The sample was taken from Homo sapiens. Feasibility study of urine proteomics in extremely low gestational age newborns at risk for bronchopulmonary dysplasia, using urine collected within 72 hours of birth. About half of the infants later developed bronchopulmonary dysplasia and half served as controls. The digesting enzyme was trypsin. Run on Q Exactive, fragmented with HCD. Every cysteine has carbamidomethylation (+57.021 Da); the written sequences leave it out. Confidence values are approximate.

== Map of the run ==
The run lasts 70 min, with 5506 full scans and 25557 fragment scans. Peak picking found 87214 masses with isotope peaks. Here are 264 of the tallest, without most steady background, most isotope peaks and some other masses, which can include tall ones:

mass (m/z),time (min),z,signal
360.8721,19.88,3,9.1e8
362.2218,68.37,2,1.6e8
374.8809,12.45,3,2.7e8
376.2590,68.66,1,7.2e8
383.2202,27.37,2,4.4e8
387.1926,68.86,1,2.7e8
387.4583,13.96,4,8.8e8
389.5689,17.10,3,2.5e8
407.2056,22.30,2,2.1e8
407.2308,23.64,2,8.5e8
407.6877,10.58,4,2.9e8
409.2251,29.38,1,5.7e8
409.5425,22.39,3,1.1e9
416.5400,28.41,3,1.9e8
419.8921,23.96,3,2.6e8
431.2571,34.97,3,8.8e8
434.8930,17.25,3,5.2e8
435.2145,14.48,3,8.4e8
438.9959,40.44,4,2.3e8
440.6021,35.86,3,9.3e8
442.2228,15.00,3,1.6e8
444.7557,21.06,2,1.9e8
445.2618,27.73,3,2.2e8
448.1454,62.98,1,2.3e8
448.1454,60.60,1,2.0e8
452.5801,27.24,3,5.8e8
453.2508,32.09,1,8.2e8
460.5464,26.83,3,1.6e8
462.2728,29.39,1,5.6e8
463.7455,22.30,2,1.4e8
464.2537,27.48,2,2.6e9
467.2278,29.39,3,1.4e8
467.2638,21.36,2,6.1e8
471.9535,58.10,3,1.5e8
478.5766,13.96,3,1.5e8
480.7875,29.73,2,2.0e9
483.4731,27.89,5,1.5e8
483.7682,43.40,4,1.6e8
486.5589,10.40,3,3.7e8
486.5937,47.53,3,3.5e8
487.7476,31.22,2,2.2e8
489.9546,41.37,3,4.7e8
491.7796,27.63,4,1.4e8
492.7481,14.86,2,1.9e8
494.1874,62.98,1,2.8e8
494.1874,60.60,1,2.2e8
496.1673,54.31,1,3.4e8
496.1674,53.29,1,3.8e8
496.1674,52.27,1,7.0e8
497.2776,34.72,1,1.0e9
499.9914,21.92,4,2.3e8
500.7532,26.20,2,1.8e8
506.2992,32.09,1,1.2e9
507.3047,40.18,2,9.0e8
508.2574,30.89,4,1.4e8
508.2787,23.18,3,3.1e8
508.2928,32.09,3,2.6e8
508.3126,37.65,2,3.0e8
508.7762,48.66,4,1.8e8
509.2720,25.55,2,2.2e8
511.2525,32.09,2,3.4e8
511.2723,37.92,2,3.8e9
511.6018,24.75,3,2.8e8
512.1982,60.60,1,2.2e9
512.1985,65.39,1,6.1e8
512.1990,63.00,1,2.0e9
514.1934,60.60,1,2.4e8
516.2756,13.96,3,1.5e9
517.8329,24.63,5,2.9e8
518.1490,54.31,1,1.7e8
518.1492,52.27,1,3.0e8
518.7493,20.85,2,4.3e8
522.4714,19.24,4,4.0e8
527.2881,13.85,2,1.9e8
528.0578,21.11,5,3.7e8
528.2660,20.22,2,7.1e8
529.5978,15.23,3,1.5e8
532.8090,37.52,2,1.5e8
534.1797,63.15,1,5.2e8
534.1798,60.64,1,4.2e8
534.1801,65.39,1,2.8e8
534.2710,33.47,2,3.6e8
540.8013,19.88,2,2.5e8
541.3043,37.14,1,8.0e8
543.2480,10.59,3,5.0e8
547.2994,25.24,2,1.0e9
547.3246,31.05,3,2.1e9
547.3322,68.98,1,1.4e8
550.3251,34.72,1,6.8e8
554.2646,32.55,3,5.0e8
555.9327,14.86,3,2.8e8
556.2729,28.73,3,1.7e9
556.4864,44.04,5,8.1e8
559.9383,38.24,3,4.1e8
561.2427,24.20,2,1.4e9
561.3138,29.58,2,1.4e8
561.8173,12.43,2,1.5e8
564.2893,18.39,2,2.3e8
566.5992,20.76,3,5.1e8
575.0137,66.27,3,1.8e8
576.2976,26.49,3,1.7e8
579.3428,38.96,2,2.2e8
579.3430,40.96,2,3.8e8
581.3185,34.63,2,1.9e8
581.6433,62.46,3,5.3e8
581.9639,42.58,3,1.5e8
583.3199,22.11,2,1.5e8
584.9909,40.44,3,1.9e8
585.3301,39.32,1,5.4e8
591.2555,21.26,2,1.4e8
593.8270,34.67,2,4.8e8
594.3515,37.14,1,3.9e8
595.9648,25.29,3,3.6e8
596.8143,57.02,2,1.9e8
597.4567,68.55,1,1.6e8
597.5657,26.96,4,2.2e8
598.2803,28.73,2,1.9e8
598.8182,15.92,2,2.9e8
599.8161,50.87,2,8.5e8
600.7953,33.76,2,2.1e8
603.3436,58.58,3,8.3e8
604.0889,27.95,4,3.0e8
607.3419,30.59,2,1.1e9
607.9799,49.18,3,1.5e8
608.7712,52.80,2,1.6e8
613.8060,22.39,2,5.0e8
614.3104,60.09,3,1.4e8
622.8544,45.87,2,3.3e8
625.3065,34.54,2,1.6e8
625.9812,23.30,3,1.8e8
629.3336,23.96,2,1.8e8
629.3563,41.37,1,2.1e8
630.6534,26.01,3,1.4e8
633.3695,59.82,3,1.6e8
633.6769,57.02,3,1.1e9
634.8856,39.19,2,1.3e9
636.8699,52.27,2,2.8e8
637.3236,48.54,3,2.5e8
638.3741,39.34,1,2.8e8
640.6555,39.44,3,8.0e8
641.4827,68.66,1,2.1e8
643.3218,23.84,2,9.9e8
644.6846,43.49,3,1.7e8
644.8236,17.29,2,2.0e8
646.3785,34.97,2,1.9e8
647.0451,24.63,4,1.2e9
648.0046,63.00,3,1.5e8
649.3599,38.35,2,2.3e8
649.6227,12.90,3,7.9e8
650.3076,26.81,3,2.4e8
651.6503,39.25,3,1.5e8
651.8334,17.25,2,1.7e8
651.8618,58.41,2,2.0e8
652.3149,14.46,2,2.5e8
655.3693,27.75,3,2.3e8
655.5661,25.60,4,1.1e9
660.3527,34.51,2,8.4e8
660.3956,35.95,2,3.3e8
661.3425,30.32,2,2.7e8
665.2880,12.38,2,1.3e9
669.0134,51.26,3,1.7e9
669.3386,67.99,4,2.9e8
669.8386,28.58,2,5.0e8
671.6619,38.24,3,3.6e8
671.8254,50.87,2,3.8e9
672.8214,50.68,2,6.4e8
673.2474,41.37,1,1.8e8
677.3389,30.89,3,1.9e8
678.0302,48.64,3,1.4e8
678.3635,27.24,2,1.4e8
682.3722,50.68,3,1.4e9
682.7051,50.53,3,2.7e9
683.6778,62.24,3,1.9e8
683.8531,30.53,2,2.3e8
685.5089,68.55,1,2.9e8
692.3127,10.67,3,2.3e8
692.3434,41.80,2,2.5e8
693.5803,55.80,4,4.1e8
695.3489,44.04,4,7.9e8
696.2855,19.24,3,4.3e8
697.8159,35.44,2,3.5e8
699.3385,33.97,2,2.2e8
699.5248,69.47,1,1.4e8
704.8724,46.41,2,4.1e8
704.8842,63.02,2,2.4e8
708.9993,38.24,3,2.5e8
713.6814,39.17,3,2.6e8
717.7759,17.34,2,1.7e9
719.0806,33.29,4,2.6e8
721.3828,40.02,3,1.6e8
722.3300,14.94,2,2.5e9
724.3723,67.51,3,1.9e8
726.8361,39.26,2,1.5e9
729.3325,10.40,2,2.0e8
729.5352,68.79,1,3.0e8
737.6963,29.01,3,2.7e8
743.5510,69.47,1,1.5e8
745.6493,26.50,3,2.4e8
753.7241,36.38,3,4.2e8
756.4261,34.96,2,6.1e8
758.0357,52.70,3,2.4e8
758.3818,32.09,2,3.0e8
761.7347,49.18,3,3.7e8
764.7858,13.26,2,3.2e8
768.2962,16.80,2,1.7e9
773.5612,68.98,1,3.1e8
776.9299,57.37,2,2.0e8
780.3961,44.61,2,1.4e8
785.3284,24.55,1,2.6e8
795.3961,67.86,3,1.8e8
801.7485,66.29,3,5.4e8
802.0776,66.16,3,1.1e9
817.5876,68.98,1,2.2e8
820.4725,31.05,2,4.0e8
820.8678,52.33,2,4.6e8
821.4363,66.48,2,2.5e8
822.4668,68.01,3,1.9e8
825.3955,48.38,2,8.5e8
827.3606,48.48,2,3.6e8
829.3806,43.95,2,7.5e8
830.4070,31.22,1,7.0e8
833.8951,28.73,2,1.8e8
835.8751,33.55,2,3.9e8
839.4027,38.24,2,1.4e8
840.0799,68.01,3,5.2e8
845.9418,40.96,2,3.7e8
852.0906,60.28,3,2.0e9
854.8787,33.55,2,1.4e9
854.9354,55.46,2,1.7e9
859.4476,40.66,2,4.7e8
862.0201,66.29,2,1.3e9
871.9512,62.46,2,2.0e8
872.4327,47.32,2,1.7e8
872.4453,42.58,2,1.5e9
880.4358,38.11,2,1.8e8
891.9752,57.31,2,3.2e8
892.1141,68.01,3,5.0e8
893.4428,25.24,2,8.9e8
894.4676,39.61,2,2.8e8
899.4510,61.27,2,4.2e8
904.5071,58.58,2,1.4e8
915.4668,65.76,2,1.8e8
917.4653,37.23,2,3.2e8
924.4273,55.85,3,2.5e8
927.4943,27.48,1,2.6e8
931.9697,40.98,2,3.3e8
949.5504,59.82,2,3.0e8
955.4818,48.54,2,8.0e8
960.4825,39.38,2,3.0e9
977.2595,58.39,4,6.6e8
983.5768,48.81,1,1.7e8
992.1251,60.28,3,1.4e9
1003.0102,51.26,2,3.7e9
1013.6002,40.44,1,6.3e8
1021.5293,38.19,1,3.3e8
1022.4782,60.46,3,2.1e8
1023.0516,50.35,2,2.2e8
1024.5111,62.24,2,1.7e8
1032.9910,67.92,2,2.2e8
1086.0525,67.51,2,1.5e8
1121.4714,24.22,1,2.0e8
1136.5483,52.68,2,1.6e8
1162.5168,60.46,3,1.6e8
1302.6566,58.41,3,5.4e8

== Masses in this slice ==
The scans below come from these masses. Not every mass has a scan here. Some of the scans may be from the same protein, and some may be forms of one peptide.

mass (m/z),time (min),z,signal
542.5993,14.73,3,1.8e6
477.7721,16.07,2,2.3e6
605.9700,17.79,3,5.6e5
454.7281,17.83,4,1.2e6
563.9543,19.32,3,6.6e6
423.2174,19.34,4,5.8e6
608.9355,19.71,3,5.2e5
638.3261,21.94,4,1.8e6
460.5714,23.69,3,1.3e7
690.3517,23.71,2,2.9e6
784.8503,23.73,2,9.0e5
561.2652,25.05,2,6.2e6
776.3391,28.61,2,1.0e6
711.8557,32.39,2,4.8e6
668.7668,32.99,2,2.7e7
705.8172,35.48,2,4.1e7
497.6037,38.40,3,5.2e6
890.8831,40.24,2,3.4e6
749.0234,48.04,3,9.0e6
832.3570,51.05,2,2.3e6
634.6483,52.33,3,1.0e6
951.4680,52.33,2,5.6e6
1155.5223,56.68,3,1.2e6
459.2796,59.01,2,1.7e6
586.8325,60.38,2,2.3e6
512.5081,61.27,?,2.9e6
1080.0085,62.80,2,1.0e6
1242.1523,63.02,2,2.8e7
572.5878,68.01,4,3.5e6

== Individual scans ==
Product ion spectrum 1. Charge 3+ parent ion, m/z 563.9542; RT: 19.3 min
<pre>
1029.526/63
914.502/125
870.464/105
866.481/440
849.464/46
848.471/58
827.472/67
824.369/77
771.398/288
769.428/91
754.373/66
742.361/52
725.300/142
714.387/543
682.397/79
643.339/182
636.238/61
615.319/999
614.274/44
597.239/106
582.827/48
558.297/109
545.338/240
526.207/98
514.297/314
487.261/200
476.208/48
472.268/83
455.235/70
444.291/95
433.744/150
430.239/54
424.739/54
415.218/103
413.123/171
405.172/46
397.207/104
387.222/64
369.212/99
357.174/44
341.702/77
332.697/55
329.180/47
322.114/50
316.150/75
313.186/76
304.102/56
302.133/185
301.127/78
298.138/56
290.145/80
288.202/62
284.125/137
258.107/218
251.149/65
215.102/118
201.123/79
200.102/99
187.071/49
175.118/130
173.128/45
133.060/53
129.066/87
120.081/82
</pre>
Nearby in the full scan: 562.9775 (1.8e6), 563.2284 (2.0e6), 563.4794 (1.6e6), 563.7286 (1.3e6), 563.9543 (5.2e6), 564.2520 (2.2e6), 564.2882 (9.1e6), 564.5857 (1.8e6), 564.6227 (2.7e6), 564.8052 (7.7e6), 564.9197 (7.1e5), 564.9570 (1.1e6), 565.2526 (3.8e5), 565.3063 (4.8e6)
Candidates:
1) DCHLAQVPSHTVVAR: confident, 99%
Fragment annotation:
y1	175.12
int(LAQ)	313.19
y6-H2O^2	332.70
y6^2	341.70
b3	413.12
y8-H2O^2	424.74
y8^2	433.74
y4	444.29
y13^3	472.27
b4	526.21
y5	545.34
y11^2	582.83
b5	597.24
y6	682.40
b6	725.30
y7	769.43
b7	824.37
y8-H2O	848.47
y8	866.48
Further peaks fit a co-eluting peptide: VDSLVGAGPASR/2 at m/z 564.81, with b2 215.10, b3 302.13, b4 415.22, y4 430.24, y5 487.26, y6 558.30, y7 615.32, y8 714.39, y9 827.47, y10 914.50, y11 1029.53

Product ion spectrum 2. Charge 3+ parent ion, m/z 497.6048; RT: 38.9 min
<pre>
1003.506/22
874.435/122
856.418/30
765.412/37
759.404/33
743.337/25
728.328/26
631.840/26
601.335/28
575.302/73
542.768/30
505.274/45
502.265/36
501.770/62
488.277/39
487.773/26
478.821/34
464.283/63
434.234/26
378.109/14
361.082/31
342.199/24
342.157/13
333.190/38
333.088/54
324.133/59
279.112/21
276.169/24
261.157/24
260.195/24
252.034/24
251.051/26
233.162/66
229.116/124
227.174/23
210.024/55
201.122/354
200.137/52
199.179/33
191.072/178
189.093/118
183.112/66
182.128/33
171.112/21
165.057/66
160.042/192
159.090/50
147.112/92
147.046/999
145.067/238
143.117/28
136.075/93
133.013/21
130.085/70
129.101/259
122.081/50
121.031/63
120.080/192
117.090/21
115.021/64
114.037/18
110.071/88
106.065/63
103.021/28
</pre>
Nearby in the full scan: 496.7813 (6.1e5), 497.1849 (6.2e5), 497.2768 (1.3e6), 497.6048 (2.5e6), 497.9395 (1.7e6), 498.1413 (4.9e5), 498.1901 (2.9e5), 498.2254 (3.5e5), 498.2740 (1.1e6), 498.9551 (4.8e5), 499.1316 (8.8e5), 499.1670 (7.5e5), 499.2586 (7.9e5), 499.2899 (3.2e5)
Candidates:
1) DLLFKDSAHGFLK: confident, 99%
Fragment annotation:
immonium H	110.07
immonium F	120.08
y1-H2O	129.10
y1-NH3	130.09
y1	147.11
a2	201.12
b2	229.12
y2	260.20
b3	342.20
y4	464.28
y9^2	501.77
b10^2	542.77
y10^2	575.30
y5	601.34
y11^2	631.84
y7	759.40
y8-H2O	856.42
y8	874.44

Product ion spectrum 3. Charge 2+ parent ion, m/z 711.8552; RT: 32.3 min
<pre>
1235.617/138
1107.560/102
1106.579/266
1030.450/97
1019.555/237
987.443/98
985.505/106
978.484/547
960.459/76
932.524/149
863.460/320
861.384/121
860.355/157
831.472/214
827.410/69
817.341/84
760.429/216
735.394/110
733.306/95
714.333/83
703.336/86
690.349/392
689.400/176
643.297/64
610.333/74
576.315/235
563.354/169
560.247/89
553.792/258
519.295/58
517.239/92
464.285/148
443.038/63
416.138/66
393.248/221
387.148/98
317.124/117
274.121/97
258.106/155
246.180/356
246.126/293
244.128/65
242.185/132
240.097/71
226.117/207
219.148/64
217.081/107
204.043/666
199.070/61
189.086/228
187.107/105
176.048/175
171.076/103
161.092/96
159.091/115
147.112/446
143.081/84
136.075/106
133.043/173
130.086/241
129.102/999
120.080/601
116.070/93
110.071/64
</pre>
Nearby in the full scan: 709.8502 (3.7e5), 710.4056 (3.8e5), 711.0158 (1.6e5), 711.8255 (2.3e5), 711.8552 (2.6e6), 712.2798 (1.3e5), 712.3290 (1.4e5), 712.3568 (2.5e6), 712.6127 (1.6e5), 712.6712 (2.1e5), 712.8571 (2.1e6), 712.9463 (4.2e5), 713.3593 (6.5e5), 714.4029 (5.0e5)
Candidates:
1) (carb)-CLKDGAGDVAFVK: fairly confident, 90%
Fragment annotation:
immonium F	120.08
y1-H2O	129.10
y1-NH3	130.09
immonium C(cam)	133.04
y1	147.11
a1	176.05
b1	204.04
int(LK)	242.19
int(KD)	244.13
y2	246.18
b2	317.12
y3	393.25
y4	464.29
y11^2	553.79
b4	560.25
y5	563.35
y12^2	610.33
precursor-NH3^2	703.34
y7	735.39
b8	860.36
y9	863.46
y10	978.48
b10	1030.45
y11	1106.58

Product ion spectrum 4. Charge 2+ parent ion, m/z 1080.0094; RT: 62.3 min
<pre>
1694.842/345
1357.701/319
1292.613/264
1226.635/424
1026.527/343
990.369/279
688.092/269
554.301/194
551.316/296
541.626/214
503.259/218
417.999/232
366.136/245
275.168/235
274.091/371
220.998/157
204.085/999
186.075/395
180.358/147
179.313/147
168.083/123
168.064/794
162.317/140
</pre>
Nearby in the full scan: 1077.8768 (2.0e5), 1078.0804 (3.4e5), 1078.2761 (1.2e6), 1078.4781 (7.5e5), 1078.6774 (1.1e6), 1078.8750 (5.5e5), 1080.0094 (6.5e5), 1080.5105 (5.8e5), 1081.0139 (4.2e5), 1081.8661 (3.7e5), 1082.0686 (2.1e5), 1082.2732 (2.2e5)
Candidates:
1) IMNGEADAMSLDGGFVYIAGK: fairly confident, 90%
Fragment annotation:
y3	275.17
y5	551.32
y10	1026.53
y12	1226.64
y13	1357.70

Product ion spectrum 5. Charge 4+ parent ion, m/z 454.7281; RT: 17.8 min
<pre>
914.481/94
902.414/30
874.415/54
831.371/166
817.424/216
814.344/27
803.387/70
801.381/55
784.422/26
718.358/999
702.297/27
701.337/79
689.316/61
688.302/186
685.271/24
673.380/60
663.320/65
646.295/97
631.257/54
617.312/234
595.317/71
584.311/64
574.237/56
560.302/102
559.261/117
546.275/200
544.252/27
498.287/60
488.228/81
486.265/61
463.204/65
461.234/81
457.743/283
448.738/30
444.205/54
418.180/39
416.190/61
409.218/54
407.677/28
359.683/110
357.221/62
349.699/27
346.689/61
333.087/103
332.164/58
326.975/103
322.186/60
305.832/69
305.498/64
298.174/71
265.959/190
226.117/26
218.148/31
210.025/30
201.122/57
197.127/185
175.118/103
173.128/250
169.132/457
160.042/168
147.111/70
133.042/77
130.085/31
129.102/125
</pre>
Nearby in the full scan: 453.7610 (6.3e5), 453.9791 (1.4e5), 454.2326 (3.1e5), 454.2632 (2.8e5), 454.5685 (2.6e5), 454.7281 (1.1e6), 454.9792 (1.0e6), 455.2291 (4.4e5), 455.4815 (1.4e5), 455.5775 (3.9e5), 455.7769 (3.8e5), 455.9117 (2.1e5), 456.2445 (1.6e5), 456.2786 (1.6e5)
Candidates:
1) SLRECQGAPVTASHFR: confident, 99%
Fragment annotation:
immonium C(cam)	133.04
int(PV-CO)	169.13
a2	173.13
y1	175.12
int(PV)	197.13
b2	201.12
int(GAP)	226.12
int(PVT)	298.17
y8^3	305.50
y8^3 iso1	305.83
y2	322.19
b3	357.22
y6^2	359.68
b7-NH3^2	407.68
y7^2	409.22
b7^2	416.19
y8-H2O^2	448.74
y8^2	457.74
b4	486.27
y4	546.28
int(LREC)	559.26
int(RECQ)	574.24
y5	617.31
b5	646.30
y6-NH3	701.34
y6	718.36
b7-NH3	814.34
y7	817.42
b7	831.37
a8	874.42
b8	902.41
y8	914.48

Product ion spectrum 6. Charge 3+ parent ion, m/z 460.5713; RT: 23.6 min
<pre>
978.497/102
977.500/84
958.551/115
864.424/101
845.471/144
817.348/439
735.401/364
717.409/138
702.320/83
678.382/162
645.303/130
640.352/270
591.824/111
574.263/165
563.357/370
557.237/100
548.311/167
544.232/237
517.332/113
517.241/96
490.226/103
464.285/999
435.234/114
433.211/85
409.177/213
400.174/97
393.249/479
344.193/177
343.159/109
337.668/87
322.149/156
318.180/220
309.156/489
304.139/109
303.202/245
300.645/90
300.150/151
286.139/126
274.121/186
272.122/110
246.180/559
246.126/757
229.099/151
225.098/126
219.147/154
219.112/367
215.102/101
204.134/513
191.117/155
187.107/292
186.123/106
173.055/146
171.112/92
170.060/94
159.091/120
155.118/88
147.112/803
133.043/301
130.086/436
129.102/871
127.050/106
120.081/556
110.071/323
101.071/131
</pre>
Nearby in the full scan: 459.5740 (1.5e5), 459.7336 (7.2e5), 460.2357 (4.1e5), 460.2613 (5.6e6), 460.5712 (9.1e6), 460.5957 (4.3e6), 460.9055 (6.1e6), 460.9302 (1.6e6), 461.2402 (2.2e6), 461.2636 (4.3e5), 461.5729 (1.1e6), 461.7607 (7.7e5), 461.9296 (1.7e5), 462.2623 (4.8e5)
Against scan 3, the neutral mass is about 43.00 Da lighter. The peaks in common include that scan's y1, y2, y3, y4, y5 and y7. Moved by the same mass: scan 3's b2 to 274.12, b4 to 517.24, b8 to 817.35.
Candidates:
1) CLKDGAGDVAFVK: confident, 99%
Fragment annotation:
immonium F	120.08
y1-H2O	129.10
y1-NH3	130.09
a1	133.04
y1	147.11
int(VA)	171.11
int(DG)	173.06
int(DV-CO)	187.11
int(AF-CO)	191.12
int(DV)	215.10
int(AF)	219.11
a2	246.13
y2	246.18
int(GDV)	272.12
b2	274.12
int(DVA)	286.14
int(VAF)	318.18
int(AGDV)	343.16
y3	393.25
b8-H2O^2	400.17
b8^2	409.18
y4	464.29
b4	517.24
b5-NH3	557.24
y5	563.36
b5	574.26
b6	645.30
y6	678.38
b7	702.32
y7	735.40
b8	817.35
Further peaks fit a co-eluting peptide: VPSHLQAETLVGK/3 at m/z 460.26, with y2 204.13, y3 303.20, y5 517.33, y7 717.41, y8 845.47, y9 958.55

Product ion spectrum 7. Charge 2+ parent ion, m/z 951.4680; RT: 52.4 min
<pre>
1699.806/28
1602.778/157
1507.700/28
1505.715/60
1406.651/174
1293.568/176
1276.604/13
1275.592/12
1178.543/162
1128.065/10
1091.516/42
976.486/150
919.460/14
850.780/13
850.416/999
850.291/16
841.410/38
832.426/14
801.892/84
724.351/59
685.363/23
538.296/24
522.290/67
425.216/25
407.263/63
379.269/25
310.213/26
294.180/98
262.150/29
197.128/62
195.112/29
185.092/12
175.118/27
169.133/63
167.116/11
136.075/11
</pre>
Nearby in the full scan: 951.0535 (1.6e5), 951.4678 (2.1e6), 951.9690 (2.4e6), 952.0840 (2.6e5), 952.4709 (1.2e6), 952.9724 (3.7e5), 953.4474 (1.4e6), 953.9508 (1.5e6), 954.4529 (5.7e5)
Candidates:
1) TTPPVLDSDGSFFLYSR: confident, 99%
Fragment annotation:
immonium Y	136.08
int(PP-CO)	167.12
int(PV-CO)	169.13
y1	175.12
b2-H2O	185.09
int(PP)	195.11
int(PV)	197.13
y2	262.15
int(PPV)	294.18
int(PVL)	310.21
int(PPVL)	407.26
y3	425.22
int(PPVLD)	522.29
y4	538.30
y5	685.36
y14^2	801.89
y6	832.43
y15-H2O^2	841.41
y15^2	850.42
y7	919.46
y8	976.49
y9	1091.52
y10	1178.54
y11	1293.57
y12	1406.65
y13	1505.72
y14	1602.78
y15	1699.81

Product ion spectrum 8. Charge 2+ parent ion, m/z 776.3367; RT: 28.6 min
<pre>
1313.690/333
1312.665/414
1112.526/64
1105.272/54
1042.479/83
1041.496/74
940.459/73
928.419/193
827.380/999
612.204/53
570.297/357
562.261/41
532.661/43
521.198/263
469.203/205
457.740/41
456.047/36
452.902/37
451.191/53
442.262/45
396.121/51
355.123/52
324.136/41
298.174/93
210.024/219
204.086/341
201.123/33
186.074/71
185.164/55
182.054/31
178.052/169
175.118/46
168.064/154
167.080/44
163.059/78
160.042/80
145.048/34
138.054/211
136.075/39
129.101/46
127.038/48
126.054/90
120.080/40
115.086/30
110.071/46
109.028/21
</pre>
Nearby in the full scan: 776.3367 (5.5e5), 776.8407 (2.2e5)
Candidates:
1) (pyro)-QGEGPCLPCPPNSR: fairly confident, 90%
Fragment annotation:
y1	175.12
b4	355.12
y5	570.30
b6	612.20
y7	827.38
y8	940.46

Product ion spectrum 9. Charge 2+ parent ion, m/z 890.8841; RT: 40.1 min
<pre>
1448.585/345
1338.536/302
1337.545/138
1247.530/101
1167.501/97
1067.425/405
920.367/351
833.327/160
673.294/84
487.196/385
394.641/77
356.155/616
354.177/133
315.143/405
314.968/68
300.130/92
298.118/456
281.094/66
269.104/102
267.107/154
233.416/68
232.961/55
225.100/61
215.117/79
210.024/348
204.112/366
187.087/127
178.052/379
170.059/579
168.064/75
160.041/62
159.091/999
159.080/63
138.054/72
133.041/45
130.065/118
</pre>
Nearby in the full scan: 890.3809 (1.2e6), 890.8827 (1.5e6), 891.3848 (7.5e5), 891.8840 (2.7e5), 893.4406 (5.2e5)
Candidates:
1) WQEGNVFSCSVMHEA: fairly confident, 90%
Fragment annotation:
immonium C(cam)	133.04
immonium W	159.09
int(HE)	267.11
int(MH)	269.10
b2-NH3	298.12
b2	315.14
y3	356.16
y4	487.20
y6	673.29
y7	833.33
y8	920.37
y9	1067.43
y12	1337.55
y13-H2O	1448.59

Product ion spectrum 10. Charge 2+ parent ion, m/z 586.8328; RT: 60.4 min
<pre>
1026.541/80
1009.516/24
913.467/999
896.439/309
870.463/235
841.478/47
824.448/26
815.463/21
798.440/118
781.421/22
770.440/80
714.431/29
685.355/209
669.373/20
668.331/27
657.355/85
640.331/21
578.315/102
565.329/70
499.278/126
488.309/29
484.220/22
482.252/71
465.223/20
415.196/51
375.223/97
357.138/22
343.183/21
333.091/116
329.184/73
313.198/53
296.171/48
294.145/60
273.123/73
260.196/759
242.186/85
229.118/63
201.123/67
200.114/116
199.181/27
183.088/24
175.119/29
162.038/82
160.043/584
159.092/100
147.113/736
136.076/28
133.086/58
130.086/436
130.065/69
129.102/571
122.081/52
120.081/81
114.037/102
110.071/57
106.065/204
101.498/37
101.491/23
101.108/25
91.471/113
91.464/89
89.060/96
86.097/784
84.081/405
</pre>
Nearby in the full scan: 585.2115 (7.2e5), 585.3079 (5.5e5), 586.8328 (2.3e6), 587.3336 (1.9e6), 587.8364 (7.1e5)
Candidates:
1) (carb)-RLWWLDLK: fairly confident, 85%
Fragment annotation:
immonium K-NH3	84.08
immonium L/I	86.10
immonium K	101.11
y1-H2O	129.10
y1-NH3	130.09
y1	147.11
immonium W	159.09
b1	200.11
int(LD-CO)	201.12
int(LD)	229.12
y2-H2O	242.19
y2	260.20
b2-NH3	296.17
b2	313.20
y5-NH3^2	329.18
b4^2	343.18
y3	375.22
int(WLD)	415.20
b3-NH3	482.25
y4	488.31
b3	499.28
precursor-NH3^2	578.32
y5-NH3	657.36
b4-NH3	668.33
b4	685.36
a5	770.44
b5-NH3	781.42
b5	798.44
b6-NH3	896.44
b6	913.47
b7-NH3	1009.52
b7	1026.54

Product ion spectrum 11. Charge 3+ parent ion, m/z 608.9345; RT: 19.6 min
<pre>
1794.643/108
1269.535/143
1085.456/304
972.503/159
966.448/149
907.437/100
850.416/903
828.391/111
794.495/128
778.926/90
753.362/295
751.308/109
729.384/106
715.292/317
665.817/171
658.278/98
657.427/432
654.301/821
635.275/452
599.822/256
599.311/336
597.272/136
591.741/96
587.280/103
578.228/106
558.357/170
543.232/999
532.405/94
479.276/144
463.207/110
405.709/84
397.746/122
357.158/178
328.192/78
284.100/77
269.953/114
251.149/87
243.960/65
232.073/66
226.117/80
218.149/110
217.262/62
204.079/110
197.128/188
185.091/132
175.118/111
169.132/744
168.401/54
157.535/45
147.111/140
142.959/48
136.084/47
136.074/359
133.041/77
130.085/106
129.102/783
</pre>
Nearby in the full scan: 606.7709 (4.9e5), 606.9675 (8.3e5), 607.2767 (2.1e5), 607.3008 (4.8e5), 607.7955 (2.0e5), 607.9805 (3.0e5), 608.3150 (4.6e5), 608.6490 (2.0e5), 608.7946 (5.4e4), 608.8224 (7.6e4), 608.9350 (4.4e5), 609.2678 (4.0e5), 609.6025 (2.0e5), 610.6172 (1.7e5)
Candidates:
1) GAPVCAPSPCLHDGACR: confident, 99%
Fragment annotation:
immonium C(cam)	133.04
y1	175.12
b3	226.12
int(PVC)	357.16
y4	463.21
y9^2	543.23
y5	578.23
y11^2	635.28
y6	715.29
y9	1085.46
y11	1269.54
Further peaks fit a co-eluting peptide: KGSQTNLKDPVGVYCR/3 at m/z 607.98, with y5 654.30, b7 729.38, y6 753.36, y7 850.42, b9 972.50

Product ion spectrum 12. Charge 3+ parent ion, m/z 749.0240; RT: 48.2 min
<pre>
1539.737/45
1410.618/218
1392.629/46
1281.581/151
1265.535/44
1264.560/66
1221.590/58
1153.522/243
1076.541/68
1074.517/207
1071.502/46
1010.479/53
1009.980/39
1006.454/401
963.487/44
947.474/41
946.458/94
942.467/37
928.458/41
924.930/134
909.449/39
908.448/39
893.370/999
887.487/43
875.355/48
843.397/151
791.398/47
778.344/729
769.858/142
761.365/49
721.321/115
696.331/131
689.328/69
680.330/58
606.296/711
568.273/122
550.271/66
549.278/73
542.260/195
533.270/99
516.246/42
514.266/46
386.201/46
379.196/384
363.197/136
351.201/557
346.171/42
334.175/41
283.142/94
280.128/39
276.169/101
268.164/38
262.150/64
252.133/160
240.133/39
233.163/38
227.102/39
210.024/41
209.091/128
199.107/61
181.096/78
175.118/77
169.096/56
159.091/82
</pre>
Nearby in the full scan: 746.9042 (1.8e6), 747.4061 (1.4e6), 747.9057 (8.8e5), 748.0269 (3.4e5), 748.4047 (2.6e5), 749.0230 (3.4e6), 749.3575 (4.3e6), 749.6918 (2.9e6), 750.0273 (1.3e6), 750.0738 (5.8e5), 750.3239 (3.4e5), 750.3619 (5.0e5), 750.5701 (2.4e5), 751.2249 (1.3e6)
Candidates:
1) EPAVYFKEQFLDGDGWTSR: confident, 99%
Fragment annotation:
immonium W	159.09
int(PA)	169.10
y1	175.12
a2	199.11
b2-H2O	209.09
b2	227.10
y2	262.15
int(PAV)	268.16
int(FK)	276.17
b3-H2O	280.13
int(AVY)	334.18
y3-NH3	346.17
y3	363.20
b4-H2O	379.20
int(KEQ)	386.20
int(FKEQ)	533.27
b5-H2O	542.26
y4	549.28
int(YFKE)	568.27
y5	606.30
b6-H2O	689.33
y6	721.32
y13^2	769.86
y7	778.34
y14^2	843.40
y8-H2O	875.36
y8	893.37
y15^2	924.93
b8-H2O	946.46
y9	1006.45
y17^2	1009.98
y17^2 iso1	1010.48
b9-H2O	1074.52
y10	1153.52
b10-H2O	1221.59
y11-NH3	1264.56
y11	1281.58
y12	1410.62

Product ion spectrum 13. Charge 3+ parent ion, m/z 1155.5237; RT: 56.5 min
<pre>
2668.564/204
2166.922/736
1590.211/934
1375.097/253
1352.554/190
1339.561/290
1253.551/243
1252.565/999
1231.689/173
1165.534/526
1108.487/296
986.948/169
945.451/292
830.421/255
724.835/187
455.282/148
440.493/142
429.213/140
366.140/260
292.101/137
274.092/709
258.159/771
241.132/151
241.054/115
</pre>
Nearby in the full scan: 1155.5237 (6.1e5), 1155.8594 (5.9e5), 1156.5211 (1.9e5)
Candidates: unidentified

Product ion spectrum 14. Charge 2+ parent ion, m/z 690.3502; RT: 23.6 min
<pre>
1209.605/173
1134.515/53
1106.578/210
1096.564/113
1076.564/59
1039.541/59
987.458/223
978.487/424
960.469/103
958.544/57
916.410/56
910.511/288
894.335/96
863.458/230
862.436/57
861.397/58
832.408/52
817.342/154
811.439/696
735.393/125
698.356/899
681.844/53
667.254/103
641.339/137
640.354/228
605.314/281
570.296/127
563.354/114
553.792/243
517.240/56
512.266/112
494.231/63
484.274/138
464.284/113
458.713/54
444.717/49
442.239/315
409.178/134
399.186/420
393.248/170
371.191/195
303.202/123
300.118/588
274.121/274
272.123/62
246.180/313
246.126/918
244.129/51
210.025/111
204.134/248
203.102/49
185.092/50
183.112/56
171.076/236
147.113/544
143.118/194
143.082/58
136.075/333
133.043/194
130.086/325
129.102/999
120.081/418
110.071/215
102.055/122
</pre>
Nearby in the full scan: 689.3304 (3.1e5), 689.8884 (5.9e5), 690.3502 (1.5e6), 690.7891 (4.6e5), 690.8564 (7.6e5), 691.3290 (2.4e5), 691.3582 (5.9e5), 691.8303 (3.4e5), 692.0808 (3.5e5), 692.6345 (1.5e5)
The same neutral mass as scan 6, at another charge and at about the same time. Shared peaks include scan 6's b8, b8^2, y1, y2, y3, y4, y5 and y7.
Candidates:
1) CLKDGAGDVAFVK: confident, 99%
Fragment annotation:
immonium F	120.08
y1-H2O	129.10
y1-NH3	130.09
a1	133.04
y1	147.11
int(KD)	244.13
a2	246.13
y2	246.18
int(GDV)	272.12
b2	274.12
y3	393.25
b8^2	409.18
b9^2	458.71
y4	464.28
b10^2	494.23
b4	517.24
y11^2	553.79
y5	563.35
precursor-NH3^2	681.84
y7	735.39
b8	817.34
y9	863.46
b9	916.41
y10-H2O	960.47
y10	978.49
b10	987.46
y11	1106.58
b11	1134.52

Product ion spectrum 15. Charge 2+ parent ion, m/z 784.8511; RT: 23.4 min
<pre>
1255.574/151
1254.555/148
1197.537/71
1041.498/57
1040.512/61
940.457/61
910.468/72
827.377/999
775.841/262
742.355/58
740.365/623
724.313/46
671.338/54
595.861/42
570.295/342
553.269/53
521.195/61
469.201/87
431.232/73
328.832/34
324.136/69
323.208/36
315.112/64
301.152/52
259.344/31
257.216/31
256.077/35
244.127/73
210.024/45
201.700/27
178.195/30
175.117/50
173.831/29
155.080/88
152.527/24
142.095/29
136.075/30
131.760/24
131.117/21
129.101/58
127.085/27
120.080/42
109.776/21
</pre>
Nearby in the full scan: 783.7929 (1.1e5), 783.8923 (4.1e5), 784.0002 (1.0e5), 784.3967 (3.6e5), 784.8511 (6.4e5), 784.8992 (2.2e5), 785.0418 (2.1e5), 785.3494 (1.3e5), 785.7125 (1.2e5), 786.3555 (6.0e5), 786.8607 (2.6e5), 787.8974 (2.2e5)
Compared with scan 8, the neutral mass is about 17.03 Da heavier. Recurring here: scan 8's y1, y5, y7 and y8.
Candidates:
1) QGEGPCLPCPPNSR: confident, 99%
Fragment annotation:
int(GP-CO)	127.09
int(GP)	155.08
y1	175.12
int(GPC)	315.11
b5	469.20
y5-NH3	553.27
y5	570.30
precursor-H2O^2	775.84
y7	827.38
y8	940.46
y10	1197.54
y11	1254.56

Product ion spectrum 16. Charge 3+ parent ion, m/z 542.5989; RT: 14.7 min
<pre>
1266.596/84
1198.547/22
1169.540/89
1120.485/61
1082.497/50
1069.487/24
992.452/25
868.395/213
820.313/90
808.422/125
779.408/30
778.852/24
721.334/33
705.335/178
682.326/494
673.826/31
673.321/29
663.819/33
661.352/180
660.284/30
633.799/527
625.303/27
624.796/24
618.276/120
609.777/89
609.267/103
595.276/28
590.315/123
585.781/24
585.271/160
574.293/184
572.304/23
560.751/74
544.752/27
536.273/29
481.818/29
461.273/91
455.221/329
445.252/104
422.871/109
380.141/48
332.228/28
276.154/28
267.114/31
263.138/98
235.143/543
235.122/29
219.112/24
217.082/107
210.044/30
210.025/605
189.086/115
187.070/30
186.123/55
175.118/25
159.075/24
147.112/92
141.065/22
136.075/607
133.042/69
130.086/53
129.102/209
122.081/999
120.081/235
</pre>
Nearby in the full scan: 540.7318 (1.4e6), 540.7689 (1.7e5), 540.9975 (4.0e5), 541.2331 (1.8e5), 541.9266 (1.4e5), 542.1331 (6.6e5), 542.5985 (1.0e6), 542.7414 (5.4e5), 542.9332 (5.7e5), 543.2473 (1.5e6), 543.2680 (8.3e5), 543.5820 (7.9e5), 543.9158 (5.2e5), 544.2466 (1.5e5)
Candidates:
1) YVPPSSTDRSPYEK: confident, 99%
Fragment annotation:
y1-H2O	129.10
y1-NH3	130.09
immonium Y	136.08
y1	147.11
a2	235.14
b2	263.14
y2	276.15
y11^3	422.87
y12^3	455.22
y4	536.27
y10^2	585.27
b11-NH3^2	585.78
y11-H2O^2	624.80
y11-H2O^2 iso1	625.30
y11^2	633.80
y12-H2O^2	673.32
y12-H2O^2 iso1	673.83
y12^2	682.33
y6	779.41
y9	1082.50
y10	1169.54
y11	1266.60
Further peaks fit a co-eluting peptide: ADDKETCFAEEGKK/3 at m/z 543.25, with b2 187.07, y3 332.23, y4 461.27, y5 590.32, b6 660.28, y6 661.35, y7 808.42, b7 820.31

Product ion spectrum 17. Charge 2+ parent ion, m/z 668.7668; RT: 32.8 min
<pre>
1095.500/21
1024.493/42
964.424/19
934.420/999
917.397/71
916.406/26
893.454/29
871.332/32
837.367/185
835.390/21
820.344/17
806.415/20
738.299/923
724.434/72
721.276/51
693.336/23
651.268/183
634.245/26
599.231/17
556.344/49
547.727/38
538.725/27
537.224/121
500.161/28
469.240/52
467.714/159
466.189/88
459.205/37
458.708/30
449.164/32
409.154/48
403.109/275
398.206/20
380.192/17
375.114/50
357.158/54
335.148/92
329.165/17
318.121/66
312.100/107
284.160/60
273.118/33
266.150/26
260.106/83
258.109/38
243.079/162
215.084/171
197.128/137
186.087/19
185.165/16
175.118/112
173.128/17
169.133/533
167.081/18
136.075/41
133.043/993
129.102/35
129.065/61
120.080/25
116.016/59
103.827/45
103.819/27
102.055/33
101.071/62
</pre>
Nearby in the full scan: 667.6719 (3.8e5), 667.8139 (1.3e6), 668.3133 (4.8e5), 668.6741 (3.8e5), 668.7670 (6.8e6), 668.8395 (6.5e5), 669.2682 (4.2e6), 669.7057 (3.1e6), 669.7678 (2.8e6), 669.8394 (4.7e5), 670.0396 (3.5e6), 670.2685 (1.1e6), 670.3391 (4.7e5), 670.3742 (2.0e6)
Candidates: no confident match

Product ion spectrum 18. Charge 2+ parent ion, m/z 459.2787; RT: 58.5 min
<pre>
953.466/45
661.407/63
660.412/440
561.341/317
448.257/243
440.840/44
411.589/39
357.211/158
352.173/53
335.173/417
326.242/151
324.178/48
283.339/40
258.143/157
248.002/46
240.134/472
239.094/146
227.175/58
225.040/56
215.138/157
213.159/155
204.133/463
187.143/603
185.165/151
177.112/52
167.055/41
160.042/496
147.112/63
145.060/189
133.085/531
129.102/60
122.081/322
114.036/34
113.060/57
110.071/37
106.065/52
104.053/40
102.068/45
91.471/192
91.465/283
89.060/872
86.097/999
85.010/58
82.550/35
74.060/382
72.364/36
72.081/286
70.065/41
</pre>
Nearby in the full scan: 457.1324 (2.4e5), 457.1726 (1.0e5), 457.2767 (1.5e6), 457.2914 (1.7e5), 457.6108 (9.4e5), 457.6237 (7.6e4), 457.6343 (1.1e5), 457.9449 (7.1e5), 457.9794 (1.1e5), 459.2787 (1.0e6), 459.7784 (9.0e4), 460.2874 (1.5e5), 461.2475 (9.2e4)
Candidates:
1) (carb)-TLVLLMGK: fairly confident, 90%
Fragment annotation:
immonium V	72.08
immonium T	74.06
immonium L/I	86.10
immonium M	104.05
y1-H2O	129.10
b1	145.06
y1	147.11
int(LV-CO)	185.17
y2	204.13
int(LV)	213.16
int(LL)	227.18
b2-H2O	240.13
b2	258.14
int(LVL)	326.24
y3	335.17
b3	357.21
y4	448.26
y5	561.34
y6	660.41

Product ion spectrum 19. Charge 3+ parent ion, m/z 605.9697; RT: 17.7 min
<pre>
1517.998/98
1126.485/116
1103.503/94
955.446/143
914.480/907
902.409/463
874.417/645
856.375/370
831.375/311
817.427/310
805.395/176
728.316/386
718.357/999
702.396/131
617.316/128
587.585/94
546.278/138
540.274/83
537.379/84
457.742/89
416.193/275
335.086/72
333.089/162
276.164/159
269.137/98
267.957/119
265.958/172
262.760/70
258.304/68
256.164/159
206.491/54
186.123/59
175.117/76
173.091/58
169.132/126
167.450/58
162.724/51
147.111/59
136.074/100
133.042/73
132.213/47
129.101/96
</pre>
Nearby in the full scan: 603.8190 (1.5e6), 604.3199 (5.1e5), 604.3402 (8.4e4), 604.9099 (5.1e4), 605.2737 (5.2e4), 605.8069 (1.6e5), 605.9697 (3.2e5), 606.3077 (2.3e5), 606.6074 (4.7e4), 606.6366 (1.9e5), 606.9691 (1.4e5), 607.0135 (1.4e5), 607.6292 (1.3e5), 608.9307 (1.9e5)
The same neutral mass as scan 5, at another charge and at about the same time. The peaks in common include that scan's b8, y1, y4, y5, y6, y7, y8 and y8^2.
Candidates:
1) SLRECQGAPVTASHFR: fairly confident, 90%
Fragment annotation:
immonium C(cam)	133.04
int(TA)	173.09
y1	175.12
b7^2	416.19
y8^2	457.74
y4	546.28
y5	617.32
y6	718.36
y7	817.43
b7	831.38
a8	874.42
b8	902.41
y8	914.48

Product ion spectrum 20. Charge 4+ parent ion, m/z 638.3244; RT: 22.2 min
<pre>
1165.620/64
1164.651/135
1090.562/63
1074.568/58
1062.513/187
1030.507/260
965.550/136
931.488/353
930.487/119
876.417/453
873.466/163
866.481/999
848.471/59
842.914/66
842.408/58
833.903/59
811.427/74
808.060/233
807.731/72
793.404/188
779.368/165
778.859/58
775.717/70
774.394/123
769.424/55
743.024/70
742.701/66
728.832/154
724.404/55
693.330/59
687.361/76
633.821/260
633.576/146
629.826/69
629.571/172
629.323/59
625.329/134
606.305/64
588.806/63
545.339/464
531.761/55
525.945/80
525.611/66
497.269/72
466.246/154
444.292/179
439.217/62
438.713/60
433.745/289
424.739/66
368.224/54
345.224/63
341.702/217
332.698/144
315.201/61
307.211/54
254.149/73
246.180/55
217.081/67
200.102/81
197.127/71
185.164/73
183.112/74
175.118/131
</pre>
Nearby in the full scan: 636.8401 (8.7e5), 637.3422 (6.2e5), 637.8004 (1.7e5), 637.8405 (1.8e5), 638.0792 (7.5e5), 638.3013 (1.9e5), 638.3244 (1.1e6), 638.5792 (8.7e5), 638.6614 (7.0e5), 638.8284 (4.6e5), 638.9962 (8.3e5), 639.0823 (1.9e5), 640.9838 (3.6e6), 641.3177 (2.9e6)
Candidates:
1) KPVDEYKDCHLAQVPSHTVVAR isolated at M+1: tentative, 50%
2) KPVDEYKDCHLAQ(deam)VPSHTVVAR: doubtful, 35%
Fragment annotation (top candidate):
y1	175.12
int(PV)	197.13
int(AQ)	200.10
b3-H2O	307.21
y6-H2O^2	332.70
y6^2	341.70
y3	345.22
y8-H2O^2	424.74
y8^2	433.75
y4	444.29
y14^3	525.61
y14^3 iso1	525.95
y5	545.34
precursor-H2O^4	633.58
precursor-NH3^4	633.82
b11^2	693.33
y7	769.42
y21^3	807.73
y21^3 iso1	808.06
b14-NH3^2	833.90
b14^2	842.41
b14^2 iso1	842.91
y8-H2O	848.47
y8	866.48
y9	965.55
y11	1164.65

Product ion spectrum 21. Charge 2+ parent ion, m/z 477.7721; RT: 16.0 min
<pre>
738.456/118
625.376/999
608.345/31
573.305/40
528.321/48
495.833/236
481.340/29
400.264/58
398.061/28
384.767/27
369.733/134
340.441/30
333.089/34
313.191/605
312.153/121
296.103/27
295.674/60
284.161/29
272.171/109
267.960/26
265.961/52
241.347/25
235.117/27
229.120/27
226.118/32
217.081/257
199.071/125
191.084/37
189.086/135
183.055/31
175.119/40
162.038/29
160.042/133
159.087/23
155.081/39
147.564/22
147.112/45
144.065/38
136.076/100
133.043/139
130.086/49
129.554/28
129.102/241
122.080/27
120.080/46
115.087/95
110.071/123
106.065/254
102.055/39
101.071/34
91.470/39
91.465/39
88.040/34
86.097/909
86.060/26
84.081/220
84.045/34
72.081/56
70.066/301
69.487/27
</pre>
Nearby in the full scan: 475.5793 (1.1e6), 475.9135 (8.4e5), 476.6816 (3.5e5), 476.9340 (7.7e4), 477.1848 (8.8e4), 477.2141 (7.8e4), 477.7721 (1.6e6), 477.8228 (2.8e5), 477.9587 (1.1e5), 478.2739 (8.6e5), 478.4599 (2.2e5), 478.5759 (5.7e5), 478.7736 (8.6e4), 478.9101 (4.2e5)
Candidates:
1) SELLSHLR: tentative, 60%
Fragment annotation:
immonium E-H2O	84.05
immonium L/I	86.10
immonium E	102.06
immonium H	110.07
y1	175.12
a2	189.09
b2-H2O	199.07
b2	217.08
b3-H2O	312.15
y5^2	313.19
y6^2	369.73
y5-NH3	608.35
y5	625.38
y6	738.46

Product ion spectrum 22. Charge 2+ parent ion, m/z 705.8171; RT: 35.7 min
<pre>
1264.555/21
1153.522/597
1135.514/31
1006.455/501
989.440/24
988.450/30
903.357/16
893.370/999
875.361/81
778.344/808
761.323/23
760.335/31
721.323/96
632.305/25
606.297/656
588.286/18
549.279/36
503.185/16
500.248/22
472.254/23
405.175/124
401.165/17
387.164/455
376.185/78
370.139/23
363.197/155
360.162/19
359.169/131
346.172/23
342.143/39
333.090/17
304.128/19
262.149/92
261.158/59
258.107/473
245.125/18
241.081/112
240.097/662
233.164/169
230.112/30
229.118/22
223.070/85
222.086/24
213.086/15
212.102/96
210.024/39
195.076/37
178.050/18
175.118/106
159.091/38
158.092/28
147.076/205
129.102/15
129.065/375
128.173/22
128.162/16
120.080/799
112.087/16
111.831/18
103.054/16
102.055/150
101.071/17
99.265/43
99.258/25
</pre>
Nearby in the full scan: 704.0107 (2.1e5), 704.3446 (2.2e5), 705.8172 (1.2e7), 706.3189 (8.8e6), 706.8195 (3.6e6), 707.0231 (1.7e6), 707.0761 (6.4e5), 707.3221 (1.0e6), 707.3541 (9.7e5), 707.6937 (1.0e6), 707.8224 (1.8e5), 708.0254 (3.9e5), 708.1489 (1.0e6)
Compared with scan 12, the neutral mass is about 834.43 Da lighter. The peaks in common include scan 12's y3, y4, y5, y6, y7, y8, y9 and y10.
Candidates:
1) EQFLDGDGWTSR: confident, 99%
Fragment annotation:
immonium Q	101.07
a1	102.06
immonium R-NH3	112.09
immonium F	120.08
y1-NH3	158.09
immonium W	159.09
y1	175.12
int(LD)	229.12
a2	230.11
int(FL-CO)	233.16
b2-H2O	240.10
b2-NH3	241.08
y2-NH3	245.13
b2	258.11
int(FL)	261.16
y2	262.15
y3-NH3	346.17
y3	363.20
int(FLD)	376.19
b3-H2O	387.16
int(LDGD)	401.17
b3	405.18
b4-H2O	500.25
y4	549.28
y5-H2O	588.29
y5	606.30
y6	721.32
y7-H2O	760.34
y7-NH3	761.32
y7	778.34
y8-H2O	875.36
y8	893.37
y9-H2O	988.45
y9	1006.46
y10-H2O	1135.51
y10	1153.52
y11-NH3	1264.56

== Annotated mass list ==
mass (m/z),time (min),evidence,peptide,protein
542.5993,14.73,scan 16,YVPPSSTDRSPYEK,MUC1
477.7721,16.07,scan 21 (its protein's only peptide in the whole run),SELLSHLR (uncertain),"PPARGC1B, if the peptide is right (rests on one peptide)"
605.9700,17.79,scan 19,SLRECQGAPVTASHFR,CILP2
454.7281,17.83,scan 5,SLRECQGAPVTASHFR,CILP2
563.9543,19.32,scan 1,DCHLAQVPSHTVVAR,TF
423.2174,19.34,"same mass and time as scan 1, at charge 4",DCHLAQVPSHTVVAR,TF
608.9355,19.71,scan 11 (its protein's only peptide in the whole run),GAPVCAPSPCLHDGACR,CRB2 (rests on one peptide)
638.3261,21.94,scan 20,KPVDEYKDCHLAQVPSHTVVAR isolated at M+1 (uncertain),TF
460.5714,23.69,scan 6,CLKDGAGDVAFVK,TF
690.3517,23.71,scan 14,CLKDGAGDVAFVK,TF
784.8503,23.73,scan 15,QGEGPCLPCPPNSR,EPHB3
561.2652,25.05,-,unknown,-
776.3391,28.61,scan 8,(pyro)-QGEGPCLPCPPNSR,EPHB3
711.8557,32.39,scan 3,(carb)-CLKDGAGDVAFVK,TF
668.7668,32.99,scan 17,unknown,-
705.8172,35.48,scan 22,EQFLDGDGWTSR,CALR
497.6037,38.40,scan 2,DLLFKDSAHGFLK,TF
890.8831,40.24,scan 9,WQEGNVFSCSVMHEA,IGHG4
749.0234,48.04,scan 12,EPAVYFKEQFLDGDGWTSR,CALR
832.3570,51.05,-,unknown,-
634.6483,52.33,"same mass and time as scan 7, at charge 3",TTPPVLDSDGSFFLYSR,IGHG4
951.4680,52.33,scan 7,TTPPVLDSDGSFFLYSR,IGHG4
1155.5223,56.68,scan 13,unknown,-
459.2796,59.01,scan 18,(carb)-TLVLLMGK,PFN1
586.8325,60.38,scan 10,(carb)-RLWWLDLK,HPX
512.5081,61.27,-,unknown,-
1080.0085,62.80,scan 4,IMNGEADAMSLDGGFVYIAGK,TF
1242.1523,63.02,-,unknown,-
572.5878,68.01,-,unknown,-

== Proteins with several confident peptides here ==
- Scans 1, 2, 3, 4, 6, 14 and 20: 5 peptides of Serotransferrin (TF, P02787). These scans cover residues 213-225, 252-273, 311-323 and 400-420 of its 698 residues.
- Scans 7 and 9: 2 peptides of Immunoglobulin heavy constant gamma 4 (IGHG4, P01861). These scans cover residues 273-289 and 297-311 of its 396 residues.
- Scans 12 and 22: 2 peptides of Calreticulin (CALR, P27797). These scans cover residues 18-36 of its 417 residues.